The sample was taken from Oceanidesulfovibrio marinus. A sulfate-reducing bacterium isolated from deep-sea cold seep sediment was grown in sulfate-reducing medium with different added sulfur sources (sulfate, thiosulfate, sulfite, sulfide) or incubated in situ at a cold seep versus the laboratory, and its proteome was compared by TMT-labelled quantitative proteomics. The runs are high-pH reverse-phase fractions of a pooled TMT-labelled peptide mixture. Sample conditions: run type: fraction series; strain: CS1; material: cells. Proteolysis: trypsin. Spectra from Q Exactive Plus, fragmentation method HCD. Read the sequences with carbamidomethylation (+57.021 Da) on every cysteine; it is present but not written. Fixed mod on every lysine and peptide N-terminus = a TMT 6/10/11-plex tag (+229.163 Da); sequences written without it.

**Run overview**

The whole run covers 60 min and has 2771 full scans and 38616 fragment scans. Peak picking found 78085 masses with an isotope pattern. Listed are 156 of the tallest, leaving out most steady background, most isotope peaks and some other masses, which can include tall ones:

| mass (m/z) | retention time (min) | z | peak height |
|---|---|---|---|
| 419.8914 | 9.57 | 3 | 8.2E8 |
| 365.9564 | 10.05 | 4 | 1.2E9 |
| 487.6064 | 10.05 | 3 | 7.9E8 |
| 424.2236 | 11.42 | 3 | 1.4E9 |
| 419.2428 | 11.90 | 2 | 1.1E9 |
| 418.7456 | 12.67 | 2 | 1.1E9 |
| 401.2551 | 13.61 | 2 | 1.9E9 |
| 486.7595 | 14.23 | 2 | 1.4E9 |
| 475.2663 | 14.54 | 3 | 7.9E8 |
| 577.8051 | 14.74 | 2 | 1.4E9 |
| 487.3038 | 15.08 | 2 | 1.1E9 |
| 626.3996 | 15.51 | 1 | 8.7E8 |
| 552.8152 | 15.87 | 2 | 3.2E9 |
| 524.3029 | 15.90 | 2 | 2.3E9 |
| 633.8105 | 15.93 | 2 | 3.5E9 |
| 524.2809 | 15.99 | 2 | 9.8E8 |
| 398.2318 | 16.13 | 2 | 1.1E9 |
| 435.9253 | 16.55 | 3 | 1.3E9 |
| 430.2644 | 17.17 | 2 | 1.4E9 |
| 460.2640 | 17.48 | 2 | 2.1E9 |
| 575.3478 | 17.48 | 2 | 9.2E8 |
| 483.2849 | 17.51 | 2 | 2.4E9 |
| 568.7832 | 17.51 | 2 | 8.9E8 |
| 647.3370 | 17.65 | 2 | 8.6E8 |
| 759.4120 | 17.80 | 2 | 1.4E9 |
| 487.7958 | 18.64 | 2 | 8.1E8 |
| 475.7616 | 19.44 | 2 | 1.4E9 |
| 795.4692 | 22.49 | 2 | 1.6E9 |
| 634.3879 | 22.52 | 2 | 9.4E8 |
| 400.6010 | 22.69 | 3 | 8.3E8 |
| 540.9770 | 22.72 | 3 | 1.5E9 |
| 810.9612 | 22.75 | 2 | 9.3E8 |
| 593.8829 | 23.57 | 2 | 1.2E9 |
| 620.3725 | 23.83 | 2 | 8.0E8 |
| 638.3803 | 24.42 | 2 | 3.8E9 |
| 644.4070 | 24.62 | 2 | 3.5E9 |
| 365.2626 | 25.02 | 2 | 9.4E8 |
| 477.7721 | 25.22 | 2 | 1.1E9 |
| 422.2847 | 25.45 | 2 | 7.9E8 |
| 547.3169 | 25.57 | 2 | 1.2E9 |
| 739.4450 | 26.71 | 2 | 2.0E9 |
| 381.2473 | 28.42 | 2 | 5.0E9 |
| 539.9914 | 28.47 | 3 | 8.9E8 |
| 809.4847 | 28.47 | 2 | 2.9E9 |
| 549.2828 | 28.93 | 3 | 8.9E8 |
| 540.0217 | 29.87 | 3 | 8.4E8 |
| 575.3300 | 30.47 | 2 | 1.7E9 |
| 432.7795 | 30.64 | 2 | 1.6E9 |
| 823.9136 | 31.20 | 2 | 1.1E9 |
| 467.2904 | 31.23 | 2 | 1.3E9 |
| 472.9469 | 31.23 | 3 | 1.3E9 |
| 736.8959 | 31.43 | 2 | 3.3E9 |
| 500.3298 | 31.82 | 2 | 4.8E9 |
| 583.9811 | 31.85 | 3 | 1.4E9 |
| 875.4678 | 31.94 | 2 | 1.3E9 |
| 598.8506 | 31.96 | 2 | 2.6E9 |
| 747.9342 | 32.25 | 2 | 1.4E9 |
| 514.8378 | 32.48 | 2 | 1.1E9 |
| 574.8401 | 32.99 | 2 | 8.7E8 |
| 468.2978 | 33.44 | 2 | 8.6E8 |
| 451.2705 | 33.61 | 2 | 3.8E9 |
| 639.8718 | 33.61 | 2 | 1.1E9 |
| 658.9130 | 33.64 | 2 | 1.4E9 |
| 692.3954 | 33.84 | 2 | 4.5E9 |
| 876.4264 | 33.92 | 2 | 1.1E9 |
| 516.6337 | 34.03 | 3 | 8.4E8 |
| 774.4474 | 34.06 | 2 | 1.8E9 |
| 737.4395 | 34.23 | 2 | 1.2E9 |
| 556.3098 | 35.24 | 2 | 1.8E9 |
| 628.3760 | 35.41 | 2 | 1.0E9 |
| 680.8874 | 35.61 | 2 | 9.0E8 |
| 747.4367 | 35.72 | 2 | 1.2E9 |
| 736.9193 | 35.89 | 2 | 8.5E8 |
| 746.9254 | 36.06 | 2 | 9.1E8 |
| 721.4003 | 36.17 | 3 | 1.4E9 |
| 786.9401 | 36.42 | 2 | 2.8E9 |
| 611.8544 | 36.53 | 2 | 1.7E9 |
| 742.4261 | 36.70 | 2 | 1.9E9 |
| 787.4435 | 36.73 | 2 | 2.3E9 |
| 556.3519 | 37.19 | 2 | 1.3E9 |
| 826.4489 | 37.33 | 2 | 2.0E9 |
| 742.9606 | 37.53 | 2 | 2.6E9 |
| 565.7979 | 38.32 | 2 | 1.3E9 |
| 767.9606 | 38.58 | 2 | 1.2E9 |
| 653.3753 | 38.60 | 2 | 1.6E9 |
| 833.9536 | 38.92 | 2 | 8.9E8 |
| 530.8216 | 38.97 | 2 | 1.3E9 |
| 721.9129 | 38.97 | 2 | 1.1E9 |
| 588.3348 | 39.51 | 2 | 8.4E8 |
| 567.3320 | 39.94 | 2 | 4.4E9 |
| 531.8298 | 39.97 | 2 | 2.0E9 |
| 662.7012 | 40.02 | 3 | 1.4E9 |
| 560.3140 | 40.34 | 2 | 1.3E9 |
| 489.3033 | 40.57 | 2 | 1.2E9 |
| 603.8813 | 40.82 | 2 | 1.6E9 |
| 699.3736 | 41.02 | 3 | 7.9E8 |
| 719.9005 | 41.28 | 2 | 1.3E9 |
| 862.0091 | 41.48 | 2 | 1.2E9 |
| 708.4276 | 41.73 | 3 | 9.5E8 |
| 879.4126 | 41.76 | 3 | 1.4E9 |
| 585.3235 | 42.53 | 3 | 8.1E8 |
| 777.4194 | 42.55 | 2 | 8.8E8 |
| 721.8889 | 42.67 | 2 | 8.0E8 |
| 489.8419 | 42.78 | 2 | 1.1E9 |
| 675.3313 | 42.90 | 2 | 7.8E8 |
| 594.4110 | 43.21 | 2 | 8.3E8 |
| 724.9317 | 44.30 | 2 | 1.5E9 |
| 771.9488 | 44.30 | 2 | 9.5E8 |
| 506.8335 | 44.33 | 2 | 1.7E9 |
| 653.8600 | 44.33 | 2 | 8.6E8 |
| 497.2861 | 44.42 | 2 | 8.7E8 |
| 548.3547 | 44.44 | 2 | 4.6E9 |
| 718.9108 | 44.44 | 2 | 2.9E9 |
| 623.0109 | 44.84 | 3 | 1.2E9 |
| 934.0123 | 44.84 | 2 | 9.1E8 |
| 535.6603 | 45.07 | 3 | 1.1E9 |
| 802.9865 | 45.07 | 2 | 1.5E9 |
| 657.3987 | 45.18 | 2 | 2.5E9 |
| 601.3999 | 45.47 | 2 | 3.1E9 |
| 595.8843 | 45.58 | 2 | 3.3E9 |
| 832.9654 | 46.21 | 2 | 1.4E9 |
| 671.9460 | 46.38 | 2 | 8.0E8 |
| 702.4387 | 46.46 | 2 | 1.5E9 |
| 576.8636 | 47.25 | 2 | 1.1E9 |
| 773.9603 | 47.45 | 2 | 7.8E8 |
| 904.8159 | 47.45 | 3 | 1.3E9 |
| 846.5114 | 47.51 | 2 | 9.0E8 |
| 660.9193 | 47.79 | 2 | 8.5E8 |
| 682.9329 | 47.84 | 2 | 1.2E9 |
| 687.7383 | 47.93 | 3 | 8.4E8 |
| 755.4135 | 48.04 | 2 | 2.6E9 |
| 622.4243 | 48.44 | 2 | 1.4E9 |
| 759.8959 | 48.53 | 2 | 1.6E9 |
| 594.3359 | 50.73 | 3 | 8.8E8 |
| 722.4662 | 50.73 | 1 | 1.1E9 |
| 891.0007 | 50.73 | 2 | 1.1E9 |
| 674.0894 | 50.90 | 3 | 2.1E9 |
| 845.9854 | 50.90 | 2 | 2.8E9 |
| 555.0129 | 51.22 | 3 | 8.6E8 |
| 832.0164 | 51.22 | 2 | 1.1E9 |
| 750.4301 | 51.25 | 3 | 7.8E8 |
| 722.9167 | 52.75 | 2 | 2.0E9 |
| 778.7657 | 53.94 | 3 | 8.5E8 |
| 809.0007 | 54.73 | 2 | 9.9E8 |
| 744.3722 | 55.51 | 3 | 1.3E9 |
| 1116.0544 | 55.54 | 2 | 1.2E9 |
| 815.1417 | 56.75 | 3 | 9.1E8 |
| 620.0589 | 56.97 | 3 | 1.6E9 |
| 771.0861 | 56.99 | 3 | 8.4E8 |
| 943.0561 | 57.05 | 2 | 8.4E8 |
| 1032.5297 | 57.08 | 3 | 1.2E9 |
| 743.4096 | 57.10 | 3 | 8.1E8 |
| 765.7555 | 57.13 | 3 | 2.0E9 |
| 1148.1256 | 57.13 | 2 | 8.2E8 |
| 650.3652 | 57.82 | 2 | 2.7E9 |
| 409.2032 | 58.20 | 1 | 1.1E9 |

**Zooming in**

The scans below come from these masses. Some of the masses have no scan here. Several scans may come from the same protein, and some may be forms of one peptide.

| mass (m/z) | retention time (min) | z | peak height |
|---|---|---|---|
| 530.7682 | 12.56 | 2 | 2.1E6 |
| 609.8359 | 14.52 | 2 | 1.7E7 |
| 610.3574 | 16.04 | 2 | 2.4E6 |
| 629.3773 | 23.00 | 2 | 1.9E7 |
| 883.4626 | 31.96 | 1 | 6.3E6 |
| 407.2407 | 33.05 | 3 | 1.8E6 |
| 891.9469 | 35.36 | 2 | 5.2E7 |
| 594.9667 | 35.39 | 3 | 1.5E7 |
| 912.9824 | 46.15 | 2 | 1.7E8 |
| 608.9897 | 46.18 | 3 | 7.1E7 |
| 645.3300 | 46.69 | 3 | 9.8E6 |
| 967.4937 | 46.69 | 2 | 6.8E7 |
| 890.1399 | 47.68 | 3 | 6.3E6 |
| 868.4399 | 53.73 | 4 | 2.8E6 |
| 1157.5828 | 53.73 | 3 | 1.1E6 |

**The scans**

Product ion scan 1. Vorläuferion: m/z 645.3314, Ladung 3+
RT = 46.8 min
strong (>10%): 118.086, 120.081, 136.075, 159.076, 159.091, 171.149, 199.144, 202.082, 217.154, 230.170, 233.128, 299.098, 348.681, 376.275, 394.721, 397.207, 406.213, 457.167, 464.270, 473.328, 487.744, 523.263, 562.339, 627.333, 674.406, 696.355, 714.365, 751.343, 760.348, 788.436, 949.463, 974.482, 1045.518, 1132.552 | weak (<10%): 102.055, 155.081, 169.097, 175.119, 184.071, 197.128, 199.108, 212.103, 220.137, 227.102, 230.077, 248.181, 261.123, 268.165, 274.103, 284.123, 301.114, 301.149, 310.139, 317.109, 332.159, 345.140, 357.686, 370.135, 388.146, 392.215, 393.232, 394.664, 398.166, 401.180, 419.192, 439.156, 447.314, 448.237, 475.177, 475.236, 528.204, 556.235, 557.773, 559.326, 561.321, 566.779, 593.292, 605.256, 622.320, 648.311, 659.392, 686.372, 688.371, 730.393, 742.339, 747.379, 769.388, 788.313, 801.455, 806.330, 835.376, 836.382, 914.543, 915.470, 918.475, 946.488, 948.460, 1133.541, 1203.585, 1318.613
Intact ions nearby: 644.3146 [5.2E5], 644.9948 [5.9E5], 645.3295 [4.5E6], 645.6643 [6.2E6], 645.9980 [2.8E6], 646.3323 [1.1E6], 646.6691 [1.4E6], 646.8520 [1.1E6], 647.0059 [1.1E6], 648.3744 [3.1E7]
Best candidate: YAYSPYASADNSVVVV
ID confidence: 99%
Other possibilities: n/a
From: Glycoside hydrolase (DQK91_09300, A0A6P1ZKJ4)
Peak assignments: 118.086 y1, 136.075 imm(Y), 199.144 y2-H2O, 217.154 y2, 230.170 cleaved tag, 274.103 SAD internal, 299.098 DNS-H2O internal, 301.114 ADN internal, 301.149 NSV internal, 317.109 DNS internal, 332.159 PYA internal, 345.140 ASAD internal, 388.146 SADN internal, 393.232 b1, 419.192 AYSP internal, 464.270 b2, 605.256 PYASAD internal, 627.333 b3, 686.372 a4, 696.355 b4-H2O, 714.365 b4, 946.488 a6, 974.482 b6, 1045.518 b7, 1132.552 b8, 1203.585 b9, 1318.613 b10

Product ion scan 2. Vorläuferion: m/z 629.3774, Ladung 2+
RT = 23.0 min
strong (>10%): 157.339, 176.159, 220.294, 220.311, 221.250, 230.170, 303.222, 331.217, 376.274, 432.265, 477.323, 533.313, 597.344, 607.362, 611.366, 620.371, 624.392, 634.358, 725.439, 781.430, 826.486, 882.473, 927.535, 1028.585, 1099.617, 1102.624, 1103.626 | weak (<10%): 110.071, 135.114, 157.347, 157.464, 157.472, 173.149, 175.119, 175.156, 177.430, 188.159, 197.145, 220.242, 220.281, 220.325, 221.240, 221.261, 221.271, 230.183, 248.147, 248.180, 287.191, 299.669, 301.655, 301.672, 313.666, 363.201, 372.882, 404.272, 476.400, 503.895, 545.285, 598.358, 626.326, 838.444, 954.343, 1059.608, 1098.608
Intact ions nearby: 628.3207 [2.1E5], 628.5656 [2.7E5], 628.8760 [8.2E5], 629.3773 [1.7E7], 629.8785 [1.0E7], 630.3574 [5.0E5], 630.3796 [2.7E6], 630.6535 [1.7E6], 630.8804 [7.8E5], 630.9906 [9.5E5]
Best candidate: TTTTFTK
ID confidence: 99%
Other possibilities: n/a
From: Putative zinc-finger domain-containing protein (DQK91_07475, A0A6P1ZKD7)
Peak assignments: 230.170 cleaved tag, 303.222 a1, 331.217 b1, 376.274 y1, 404.272 a2, 432.265 b2, 477.323 y2, 533.313 b3, 607.362 y3-NH3, 620.371 precursor-H2O²⁺, 624.392 y3, 634.358 b4, 725.439 y4, 781.430 b5, 826.486 y5, 882.473 b6, 927.535 y6

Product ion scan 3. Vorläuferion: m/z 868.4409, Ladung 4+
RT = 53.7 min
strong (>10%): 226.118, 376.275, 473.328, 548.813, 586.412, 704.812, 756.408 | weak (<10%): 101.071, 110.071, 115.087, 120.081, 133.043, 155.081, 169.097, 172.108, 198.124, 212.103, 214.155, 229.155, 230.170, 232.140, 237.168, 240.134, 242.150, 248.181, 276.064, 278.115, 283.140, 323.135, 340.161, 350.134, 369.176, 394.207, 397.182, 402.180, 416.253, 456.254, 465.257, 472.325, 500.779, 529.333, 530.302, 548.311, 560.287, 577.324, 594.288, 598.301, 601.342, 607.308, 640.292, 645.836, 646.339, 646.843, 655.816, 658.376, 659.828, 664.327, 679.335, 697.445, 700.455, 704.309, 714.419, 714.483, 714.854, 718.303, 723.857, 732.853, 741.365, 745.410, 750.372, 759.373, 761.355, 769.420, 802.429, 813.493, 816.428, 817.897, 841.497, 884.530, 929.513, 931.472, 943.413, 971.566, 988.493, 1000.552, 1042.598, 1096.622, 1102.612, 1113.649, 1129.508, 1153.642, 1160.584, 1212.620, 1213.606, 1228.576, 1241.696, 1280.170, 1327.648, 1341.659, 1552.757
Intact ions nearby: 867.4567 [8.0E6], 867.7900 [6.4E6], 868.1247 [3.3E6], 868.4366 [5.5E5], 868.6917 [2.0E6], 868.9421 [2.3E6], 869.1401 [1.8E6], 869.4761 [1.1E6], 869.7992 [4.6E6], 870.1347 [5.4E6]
Best candidate: WLESGEGPQNPGAPAAESFDVDCLQIPK
ID confidence: 99%
Other possibilities: n/a
From: Transcriptional regulator (E8L03_01525, A0ABX6NAR7)
Peak assignments: 101.071 imm(Q), 120.081 imm(F), 133.043 imm(C(cam)), 226.118 PGA internal, 230.170 cleaved tag, 237.168 y2²⁺, 240.134 APA internal, 283.140 GPQ internal, 340.161 PQN internal, 350.134 SFD internal, 369.176 PAAE internal, 376.275 y1, 394.207 PGAPA internal, 397.182 GPQN internal, 402.180 CLQ internal, 416.253 b1, 473.328 y2, 529.333 b2, 586.412 y3, 601.342 y8²⁺, 658.376 b3, 697.445 y4-NH3, 745.410 b4, 802.429 b5, 931.472 b6, 988.493 b7, 1102.612 y7, 1213.606 b9, 1327.648 b10, 1552.757 b13

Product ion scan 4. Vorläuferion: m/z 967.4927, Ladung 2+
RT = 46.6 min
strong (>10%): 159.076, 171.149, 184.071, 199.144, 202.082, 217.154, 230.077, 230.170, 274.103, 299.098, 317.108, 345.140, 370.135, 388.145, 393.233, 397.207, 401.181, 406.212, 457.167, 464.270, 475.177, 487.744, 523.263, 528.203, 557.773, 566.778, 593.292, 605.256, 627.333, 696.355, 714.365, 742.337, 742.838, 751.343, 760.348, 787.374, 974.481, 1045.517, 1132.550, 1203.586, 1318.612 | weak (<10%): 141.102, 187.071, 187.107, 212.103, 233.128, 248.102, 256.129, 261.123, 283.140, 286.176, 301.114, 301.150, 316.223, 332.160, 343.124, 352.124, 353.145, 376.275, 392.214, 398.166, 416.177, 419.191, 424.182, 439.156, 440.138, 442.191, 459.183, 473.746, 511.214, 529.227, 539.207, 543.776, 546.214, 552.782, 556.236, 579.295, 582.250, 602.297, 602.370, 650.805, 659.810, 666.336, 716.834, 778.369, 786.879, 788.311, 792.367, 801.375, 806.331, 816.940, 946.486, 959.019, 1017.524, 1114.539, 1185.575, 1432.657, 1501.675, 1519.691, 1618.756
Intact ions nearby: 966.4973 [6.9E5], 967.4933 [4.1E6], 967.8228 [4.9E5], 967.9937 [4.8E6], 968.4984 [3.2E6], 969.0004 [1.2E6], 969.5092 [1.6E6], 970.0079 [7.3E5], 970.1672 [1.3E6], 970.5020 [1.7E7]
Same neutral mass as scan 1, at another charge and at about the same time. Shared peaks include that scan's b3, b4, b6, b7, b8, b9, b10 and y2.
Best candidate: YAYSPYASADNSVVVV
ID confidence: 99%
Other possibilities: n/a
From: Glycoside hydrolase (DQK91_09300, A0A6P1ZKJ4)
Peak assignments: 199.144 y2-H2O, 217.154 y2, 230.170 cleaved tag, 274.103 SAD internal, 283.140 NSV-H2O internal, 286.176 SVV internal, 299.098 DNS-H2O internal, 301.114 ADN internal, 301.150 NSV internal, 316.223 y3, 317.108 DNS internal, 332.160 PYA internal, 345.140 ASAD internal, 388.145 SADN internal, 393.233 b1, 416.177 DNSV internal, 419.191 AYSP internal, 464.270 b2, 605.256 PYASAD internal, 627.333 b3, 696.355 b4-H2O, 714.365 b4, 946.486 a6, 974.481 b6, 1017.524 a7, 1045.517 b7, 1114.539 b8-H2O, 1132.550 b8, 1185.575 b9-H2O, 1203.586 b9, 1318.612 b10, 1432.657 b11, 1501.675 b12-H2O, 1519.691 b12, 1618.756 b13

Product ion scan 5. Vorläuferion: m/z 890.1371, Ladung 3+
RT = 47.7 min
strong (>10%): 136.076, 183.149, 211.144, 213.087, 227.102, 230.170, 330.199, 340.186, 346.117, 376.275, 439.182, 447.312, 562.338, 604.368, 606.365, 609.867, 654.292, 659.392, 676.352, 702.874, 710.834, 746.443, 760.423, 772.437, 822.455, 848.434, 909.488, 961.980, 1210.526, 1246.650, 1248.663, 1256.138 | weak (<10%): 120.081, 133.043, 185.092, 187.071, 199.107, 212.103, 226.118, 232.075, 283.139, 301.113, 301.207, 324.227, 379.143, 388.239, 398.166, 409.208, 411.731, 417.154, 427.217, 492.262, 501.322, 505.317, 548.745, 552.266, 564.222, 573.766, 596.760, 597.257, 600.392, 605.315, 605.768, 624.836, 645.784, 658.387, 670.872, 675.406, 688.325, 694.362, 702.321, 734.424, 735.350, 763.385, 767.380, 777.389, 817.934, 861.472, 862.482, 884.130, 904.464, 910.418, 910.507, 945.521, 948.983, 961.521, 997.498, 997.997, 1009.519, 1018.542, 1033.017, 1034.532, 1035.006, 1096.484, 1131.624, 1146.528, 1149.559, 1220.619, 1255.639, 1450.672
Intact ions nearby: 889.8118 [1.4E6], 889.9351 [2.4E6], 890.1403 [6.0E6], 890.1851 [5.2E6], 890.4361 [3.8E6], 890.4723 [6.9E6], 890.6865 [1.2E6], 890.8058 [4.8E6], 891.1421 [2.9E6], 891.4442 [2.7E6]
Best candidate: ASLVGDFN(deam)DWDKDAAPMK
ID confidence: 98%
Other possibilities: n/a
From: Glycoside hydrolase (DQK91_09300, A0A6P1ZKJ4)
Peak assignments: 120.081 imm(F), 230.170 cleaved tag, 301.207 b1, 376.275 y1, 388.239 b2, 501.322 b3, 600.392 b4, 604.368 y3, 609.867 y7²⁺, 675.406 y4, 746.443 y5, 760.423 y9²⁺, 772.437 b6, 817.934 y10²⁺, 861.472 y6, 884.130 precursor-H2O³⁺, 904.464 b12²⁺, 948.983 y12²⁺, 961.980 b13²⁺, 997.498 b14²⁺, 997.997 b14²⁺ iso1, 1033.017 b15²⁺, 1034.532 b8, 1035.006 y14²⁺, 1149.559 b9, 1450.672 b11

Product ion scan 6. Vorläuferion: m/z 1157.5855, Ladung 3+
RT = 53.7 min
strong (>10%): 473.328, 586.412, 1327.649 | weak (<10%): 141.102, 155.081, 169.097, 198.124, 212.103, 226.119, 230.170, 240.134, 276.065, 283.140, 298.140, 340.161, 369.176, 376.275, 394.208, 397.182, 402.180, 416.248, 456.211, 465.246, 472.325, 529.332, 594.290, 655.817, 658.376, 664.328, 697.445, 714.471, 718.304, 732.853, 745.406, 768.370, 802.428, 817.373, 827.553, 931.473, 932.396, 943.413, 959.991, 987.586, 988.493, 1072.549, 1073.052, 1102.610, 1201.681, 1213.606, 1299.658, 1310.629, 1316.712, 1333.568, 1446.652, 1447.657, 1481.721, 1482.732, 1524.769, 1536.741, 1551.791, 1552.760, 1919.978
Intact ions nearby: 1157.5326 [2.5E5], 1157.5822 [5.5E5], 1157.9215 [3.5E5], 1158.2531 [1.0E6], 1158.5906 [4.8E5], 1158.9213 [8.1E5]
Same neutral mass as scan 3, at another charge and at about the same time. Shared peaks include scan 3's b7, b9, b10, b13, y1, y2, y3 and y7.
Best candidate: WLESGEGPQNPGAPAAESFDVDCLQIPK
ID confidence: 99%
Other possibilities: n/a
From: Transcriptional regulator (E8L03_01525, A0ABX6NAR7)
Peak assignments: 141.102 AP-CO internal, 155.081 GP internal, 169.097 AP internal, 198.124 PQ-CO internal, 212.103 NP internal, 226.119 PQ internal, 230.170 cleaved tag, 240.134 APA internal, 276.065 DC internal, 283.140 GPQ internal, 340.161 PQN internal, 369.176 PAAE internal, 376.275 y1, 394.208 PGAPA internal, 397.182 GPQN internal, 402.180 CLQ internal, 416.248 b1, 456.211 PAAES internal, 465.246 PGAPAA internal, 473.328 y2, 529.332 b2, 586.412 y3, 658.376 b3, 697.445 y4-NH3, 714.471 y4, 745.406 b4, 802.428 b5, 827.553 y5, 931.473 b6, 959.991 y15²⁺, 987.586 y6, 988.493 b7, 1072.549 y18²⁺, 1073.052 y18²⁺ iso1, 1102.610 y7, 1201.681 y8, 1213.606 b9, 1299.658 a10, 1310.629 b10-NH3, 1316.712 y9, 1327.649 b10, 1481.721 b12, 1482.732 b12 iso1, 1524.769 a13, 1552.760 b13

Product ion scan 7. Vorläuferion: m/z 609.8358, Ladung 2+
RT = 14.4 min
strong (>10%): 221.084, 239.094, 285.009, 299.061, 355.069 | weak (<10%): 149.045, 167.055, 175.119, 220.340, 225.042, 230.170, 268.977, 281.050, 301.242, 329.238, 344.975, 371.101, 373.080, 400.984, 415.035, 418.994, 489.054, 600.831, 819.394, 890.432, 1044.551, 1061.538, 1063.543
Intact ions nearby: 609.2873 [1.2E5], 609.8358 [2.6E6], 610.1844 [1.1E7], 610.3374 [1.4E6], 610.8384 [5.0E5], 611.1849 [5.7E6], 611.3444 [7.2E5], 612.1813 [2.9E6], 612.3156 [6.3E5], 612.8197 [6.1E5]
Best candidate: VAGGGSTLGDR
ID confidence: 75%
Other possibilities: n/a
From: Aldehyde dehydrogenase (aldA, A0ABX6NFV9), if the peptide is right
Peak assignments: 175.119 y1, 230.170 cleaved tag, 301.242 a1, 329.238 b1, 600.831 precursor-H2O²⁺, 819.394 y9, 890.432 y10, 1044.551 b10

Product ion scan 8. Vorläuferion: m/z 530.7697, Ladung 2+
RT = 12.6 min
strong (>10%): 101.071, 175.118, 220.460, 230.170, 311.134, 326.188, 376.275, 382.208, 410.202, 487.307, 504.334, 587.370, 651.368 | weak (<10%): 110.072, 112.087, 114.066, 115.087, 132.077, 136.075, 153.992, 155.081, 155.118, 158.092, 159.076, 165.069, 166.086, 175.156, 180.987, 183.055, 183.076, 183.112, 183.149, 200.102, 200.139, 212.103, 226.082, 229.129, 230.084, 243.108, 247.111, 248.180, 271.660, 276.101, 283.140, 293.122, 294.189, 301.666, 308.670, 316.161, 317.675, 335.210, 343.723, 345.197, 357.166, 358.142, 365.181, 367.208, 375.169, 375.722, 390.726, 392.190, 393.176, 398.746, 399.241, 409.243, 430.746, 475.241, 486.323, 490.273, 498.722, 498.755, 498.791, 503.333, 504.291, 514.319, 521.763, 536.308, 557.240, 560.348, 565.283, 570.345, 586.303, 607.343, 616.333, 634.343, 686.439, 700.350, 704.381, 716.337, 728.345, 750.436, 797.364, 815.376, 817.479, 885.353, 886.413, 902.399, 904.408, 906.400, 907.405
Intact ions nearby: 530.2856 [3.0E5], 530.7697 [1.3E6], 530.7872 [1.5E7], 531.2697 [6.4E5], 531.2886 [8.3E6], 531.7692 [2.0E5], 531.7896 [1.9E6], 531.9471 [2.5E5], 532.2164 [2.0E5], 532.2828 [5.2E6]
Best candidate: DYGYSAR
ID confidence: 90%
Other possibilities: n/a
From: Transcriptional regulator (E8L03_01525, A0ABX6NAR7)
Peak assignments: 112.087 imm(R-NH3), 136.075 imm(Y), 158.092 y1-NH3, 175.118 y1, 229.129 y2-NH3, 230.170 cleaved tag, 316.161 y3-NH3, 345.197 b1, 521.763 precursor-H2O²⁺, 565.283 b3, 700.350 a4, 716.337 y6, 728.345 b4, 797.364 b5-H2O, 815.376 b5, 886.413 b6

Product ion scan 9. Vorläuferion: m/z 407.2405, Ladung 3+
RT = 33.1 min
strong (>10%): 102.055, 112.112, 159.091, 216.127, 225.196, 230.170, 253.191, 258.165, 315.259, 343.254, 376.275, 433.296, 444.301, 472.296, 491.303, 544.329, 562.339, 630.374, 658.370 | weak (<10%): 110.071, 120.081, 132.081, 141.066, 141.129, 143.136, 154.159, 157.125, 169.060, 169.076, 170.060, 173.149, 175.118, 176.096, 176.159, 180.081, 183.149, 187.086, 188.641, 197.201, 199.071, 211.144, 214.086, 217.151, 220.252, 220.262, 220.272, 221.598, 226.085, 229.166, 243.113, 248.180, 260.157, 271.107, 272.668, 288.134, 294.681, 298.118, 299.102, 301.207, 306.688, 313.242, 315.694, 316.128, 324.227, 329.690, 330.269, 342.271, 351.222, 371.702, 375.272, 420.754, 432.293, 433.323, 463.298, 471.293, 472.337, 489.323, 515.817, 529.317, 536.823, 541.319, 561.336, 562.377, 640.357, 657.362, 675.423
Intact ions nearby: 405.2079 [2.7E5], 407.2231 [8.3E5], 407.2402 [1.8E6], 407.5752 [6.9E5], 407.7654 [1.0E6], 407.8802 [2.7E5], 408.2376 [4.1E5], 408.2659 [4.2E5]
Best candidate: SGIGGADGK
ID confidence: 75%
Other possibilities: n/a
From: Aldehyde dehydrogenase (aldA, A0ABX6NFV9), if the peptide is right
Peak assignments: 188.641 y1²⁺, 217.151 y2²⁺, 230.170 cleaved tag, 329.690 y5-H2O²⁺, 376.275 y1, 433.296 y2, 544.329 b4, 658.370 y5-H2O

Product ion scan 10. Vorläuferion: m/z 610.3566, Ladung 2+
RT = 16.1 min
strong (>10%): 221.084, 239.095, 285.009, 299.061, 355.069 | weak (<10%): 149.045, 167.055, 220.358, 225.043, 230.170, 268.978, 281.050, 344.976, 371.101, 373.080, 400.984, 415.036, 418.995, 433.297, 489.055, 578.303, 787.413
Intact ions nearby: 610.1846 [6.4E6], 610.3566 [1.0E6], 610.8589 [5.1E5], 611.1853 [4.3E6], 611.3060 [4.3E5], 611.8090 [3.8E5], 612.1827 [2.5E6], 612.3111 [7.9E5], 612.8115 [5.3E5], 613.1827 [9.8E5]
Best candidate: SGIGGADGK
ID confidence: 60%
Other possibilities: n/a
From: Aldehyde dehydrogenase (aldA, A0ABX6NFV9), if the peptide is right
Peak assignments: 230.170 cleaved tag, 433.297 y2, 787.413 b7

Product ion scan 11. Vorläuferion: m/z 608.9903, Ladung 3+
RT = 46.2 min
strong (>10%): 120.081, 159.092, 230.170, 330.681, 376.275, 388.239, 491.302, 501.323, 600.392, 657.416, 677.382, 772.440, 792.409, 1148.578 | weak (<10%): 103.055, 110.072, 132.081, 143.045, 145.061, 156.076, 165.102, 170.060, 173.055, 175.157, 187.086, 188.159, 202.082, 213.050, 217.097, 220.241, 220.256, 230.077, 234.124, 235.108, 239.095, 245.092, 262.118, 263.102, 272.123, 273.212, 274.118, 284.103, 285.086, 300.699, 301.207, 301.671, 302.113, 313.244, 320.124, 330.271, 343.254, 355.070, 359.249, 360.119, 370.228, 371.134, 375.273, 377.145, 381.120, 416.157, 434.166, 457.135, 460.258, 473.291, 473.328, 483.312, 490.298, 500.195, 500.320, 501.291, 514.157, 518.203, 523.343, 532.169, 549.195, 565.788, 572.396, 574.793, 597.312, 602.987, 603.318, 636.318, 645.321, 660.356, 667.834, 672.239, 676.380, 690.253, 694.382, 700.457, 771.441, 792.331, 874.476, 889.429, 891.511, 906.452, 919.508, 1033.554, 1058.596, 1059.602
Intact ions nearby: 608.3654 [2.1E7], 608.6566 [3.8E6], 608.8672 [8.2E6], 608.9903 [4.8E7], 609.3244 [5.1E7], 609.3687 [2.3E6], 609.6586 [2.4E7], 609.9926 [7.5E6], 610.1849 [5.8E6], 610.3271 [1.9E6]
Compared with scan 5, the neutral mass is about 843.44 Da lighter. Recurring here: scan 5's b1, b2, b3, b4, b6 and y1.
Best candidate: ASLVGDFNDWDK
ID confidence: 99%
Other possibilities: n/a
From: Glycoside hydrolase (DQK91_09300, A0A6P1ZKJ4)
Peak assignments: 120.081 imm(F), 145.061 GD-CO internal, 159.092 imm(W), 173.055 GD internal, 202.082 ND-CO internal, 230.077 ND internal, 230.170 cleaved tag, 234.124 FN-CO internal, 235.108 DF-CO internal, 262.118 FN internal, 263.102 DF internal, 272.123 VGD internal, 273.212 a1, 274.118 DW-CO internal, 301.207 b1, 302.113 DW internal, 320.124 GDF internal, 330.681 y3-NH3²⁺, 359.249 y1-NH3, 370.228 b2-H2O, 376.275 y1, 377.145 DFN internal, 388.239 b2, 416.157 NDW internal, 434.166 GDFN internal, 473.291 y2-H2O, 473.328 a3, 483.312 b3-H2O, 491.302 y2, 501.323 b3, 572.396 a4, 600.392 b4, 602.987 precursor-H2O³⁺, 603.318 precursor-NH3³⁺, 657.416 b5, 660.356 y3-NH3, 677.382 y3, 772.440 b6, 792.409 y4, 889.429 y5-NH3, 891.511 a7, 906.452 y5, 919.508 b7, 1033.554 b8, 1148.578 b9

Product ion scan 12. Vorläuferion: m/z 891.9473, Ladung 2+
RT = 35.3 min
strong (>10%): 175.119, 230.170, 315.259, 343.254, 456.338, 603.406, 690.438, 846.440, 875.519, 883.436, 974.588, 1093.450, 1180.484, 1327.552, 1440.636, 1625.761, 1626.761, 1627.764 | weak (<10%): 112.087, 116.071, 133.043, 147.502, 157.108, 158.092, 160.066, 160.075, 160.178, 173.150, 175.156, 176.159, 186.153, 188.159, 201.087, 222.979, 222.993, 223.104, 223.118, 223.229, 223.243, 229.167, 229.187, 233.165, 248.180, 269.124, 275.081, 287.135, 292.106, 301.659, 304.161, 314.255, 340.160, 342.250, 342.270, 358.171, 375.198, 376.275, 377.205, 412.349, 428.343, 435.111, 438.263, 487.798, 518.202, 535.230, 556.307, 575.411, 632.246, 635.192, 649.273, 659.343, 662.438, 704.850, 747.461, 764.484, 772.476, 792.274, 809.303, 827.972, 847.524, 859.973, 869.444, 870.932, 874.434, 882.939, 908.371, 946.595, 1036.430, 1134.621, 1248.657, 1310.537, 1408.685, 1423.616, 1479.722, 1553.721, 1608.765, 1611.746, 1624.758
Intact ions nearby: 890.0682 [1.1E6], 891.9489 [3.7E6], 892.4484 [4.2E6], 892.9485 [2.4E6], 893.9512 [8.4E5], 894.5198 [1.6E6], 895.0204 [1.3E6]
Best candidate: IIFSGQVCNCAER
ID confidence: 99%
Other possibilities: n/a
From: Aldehyde dehydrogenase (aldA, A0ABX6NFV9)
Peak assignments: 112.087 imm(R-NH3), 133.043 imm(C(cam)), 157.108 y1-H2O, 158.092 y1-NH3, 175.119 y1, 201.087 AE internal, 230.170 cleaved tag, 275.081 CN internal, 287.135 y2-NH3, 304.161 y2, 315.259 a1, 343.254 b1, 358.171 y3-NH3, 375.198 y3, 428.343 a2, 435.111 CNC internal, 456.338 b2, 518.202 y4-NH3, 535.230 y4, 575.411 a3, 603.406 b3, 632.246 y5-NH3, 649.273 y5, 690.438 b4, 747.461 b5, 792.274 y6-NH3, 809.303 y6, 847.524 a6, 875.519 b6, 882.939 precursor-H2O²⁺, 883.436 precursor-NH3²⁺, 908.371 y7, 946.595 a7, 974.588 b7, 1036.430 y8, 1093.450 y9, 1134.621 b8, 1180.484 y10, 1248.657 b9, 1327.552 y11, 1408.685 b10, 1423.616 y12-NH3, 1440.636 y12, 1479.722 b11, 1608.765 b12

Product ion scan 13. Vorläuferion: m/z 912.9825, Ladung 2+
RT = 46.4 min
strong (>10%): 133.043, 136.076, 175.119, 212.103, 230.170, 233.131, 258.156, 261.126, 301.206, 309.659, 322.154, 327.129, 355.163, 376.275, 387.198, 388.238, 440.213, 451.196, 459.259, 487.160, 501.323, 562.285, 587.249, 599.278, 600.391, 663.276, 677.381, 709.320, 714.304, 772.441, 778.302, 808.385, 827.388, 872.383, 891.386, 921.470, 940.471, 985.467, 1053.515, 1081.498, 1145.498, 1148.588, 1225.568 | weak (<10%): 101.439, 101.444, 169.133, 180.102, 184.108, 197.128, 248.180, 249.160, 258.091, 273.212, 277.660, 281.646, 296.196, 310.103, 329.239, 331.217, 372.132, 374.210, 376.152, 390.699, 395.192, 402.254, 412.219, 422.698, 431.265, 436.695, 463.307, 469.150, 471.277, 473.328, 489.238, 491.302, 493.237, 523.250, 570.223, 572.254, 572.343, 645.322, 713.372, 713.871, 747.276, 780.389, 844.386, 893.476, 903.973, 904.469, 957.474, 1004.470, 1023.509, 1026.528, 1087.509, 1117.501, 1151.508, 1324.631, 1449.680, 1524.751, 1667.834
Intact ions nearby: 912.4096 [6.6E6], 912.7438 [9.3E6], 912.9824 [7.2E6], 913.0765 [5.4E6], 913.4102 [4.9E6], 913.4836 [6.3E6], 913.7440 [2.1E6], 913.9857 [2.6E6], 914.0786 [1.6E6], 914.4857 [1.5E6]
The same neutral mass as scan 11, at another charge and at about the same time. The peaks in common include that scan's b1, b2, b3, b4, b6, y1, y2 and y3.
Best candidate: ASLVGDFNDWDK
ID confidence: 99%
Other possibilities: n/a
From: Glycoside hydrolase (DQK91_09300, A0A6P1ZKJ4)
Peak assignments: 230.170 cleaved tag, 273.212 a1, 301.206 b1, 376.275 y1, 388.238 b2, 473.328 a3, 491.302 y2, 501.323 b3, 600.391 b4, 677.381 y3, 772.441 b6, 903.973 precursor-H2O²⁺, 904.469 precursor-NH3²⁺, 1053.515 y6, 1151.508 y7-NH3, 1225.568 y8, 1324.631 y9, 1449.680 b11, 1524.751 y11

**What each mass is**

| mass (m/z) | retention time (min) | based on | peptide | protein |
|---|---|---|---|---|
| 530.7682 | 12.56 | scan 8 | DYGYSAR | Transcriptional regulator (A0ABX6NAR7) |
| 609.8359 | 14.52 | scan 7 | VAGGGSTLGDR (uncertain) | aldA, if the peptide is right |
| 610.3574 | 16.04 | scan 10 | SGIGGADGK (uncertain) | aldA, if the peptide is right |
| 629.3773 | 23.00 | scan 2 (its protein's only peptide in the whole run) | TTTTFTK | Putative zinc-finger domain-containing protein (A0A6P1ZKD7) (rests on one peptide) |
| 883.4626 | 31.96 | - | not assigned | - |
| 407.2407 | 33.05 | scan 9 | SGIGGADGK (uncertain) | aldA, if the peptide is right |
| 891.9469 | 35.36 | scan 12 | IIFSGQVCNCAER | aldA |
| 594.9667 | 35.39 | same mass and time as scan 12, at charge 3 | IIFSGQVCNCAER | aldA |
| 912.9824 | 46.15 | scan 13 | ASLVGDFNDWDK | Glycoside hydrolase (A0A6P1ZKJ4) |
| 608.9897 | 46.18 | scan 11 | ASLVGDFNDWDK | Glycoside hydrolase (A0A6P1ZKJ4) |
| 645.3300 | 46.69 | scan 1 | YAYSPYASADNSVVVV | Glycoside hydrolase (A0A6P1ZKJ4) |
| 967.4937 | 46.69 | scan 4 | YAYSPYASADNSVVVV | Glycoside hydrolase (A0A6P1ZKJ4) |
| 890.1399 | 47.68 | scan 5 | ASLVGDFN(deam)DWDKDAAPMK | Glycoside hydrolase (A0A6P1ZKJ4) |
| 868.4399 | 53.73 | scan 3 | WLESGEGPQNPGAPAAESFDVDCLQIPK | Transcriptional regulator (A0ABX6NAR7) |
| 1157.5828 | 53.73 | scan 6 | WLESGEGPQNPGAPAAESFDVDCLQIPK | Transcriptional regulator (A0ABX6NAR7) |

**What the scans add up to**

- Scans 1, 4, 5, 11 and 13: 3 peptides of Glycoside hydrolase (DQK91_09300, A0A6P1ZKJ4). These scans cover residues 31-48 and 87-102 of its 102 residues.
- Scans 3, 6 and 8: 2 peptides of Transcriptional regulator (E8L03_01525, A0ABX6NAR7). These scans cover residues 56-90 of its 219 residues.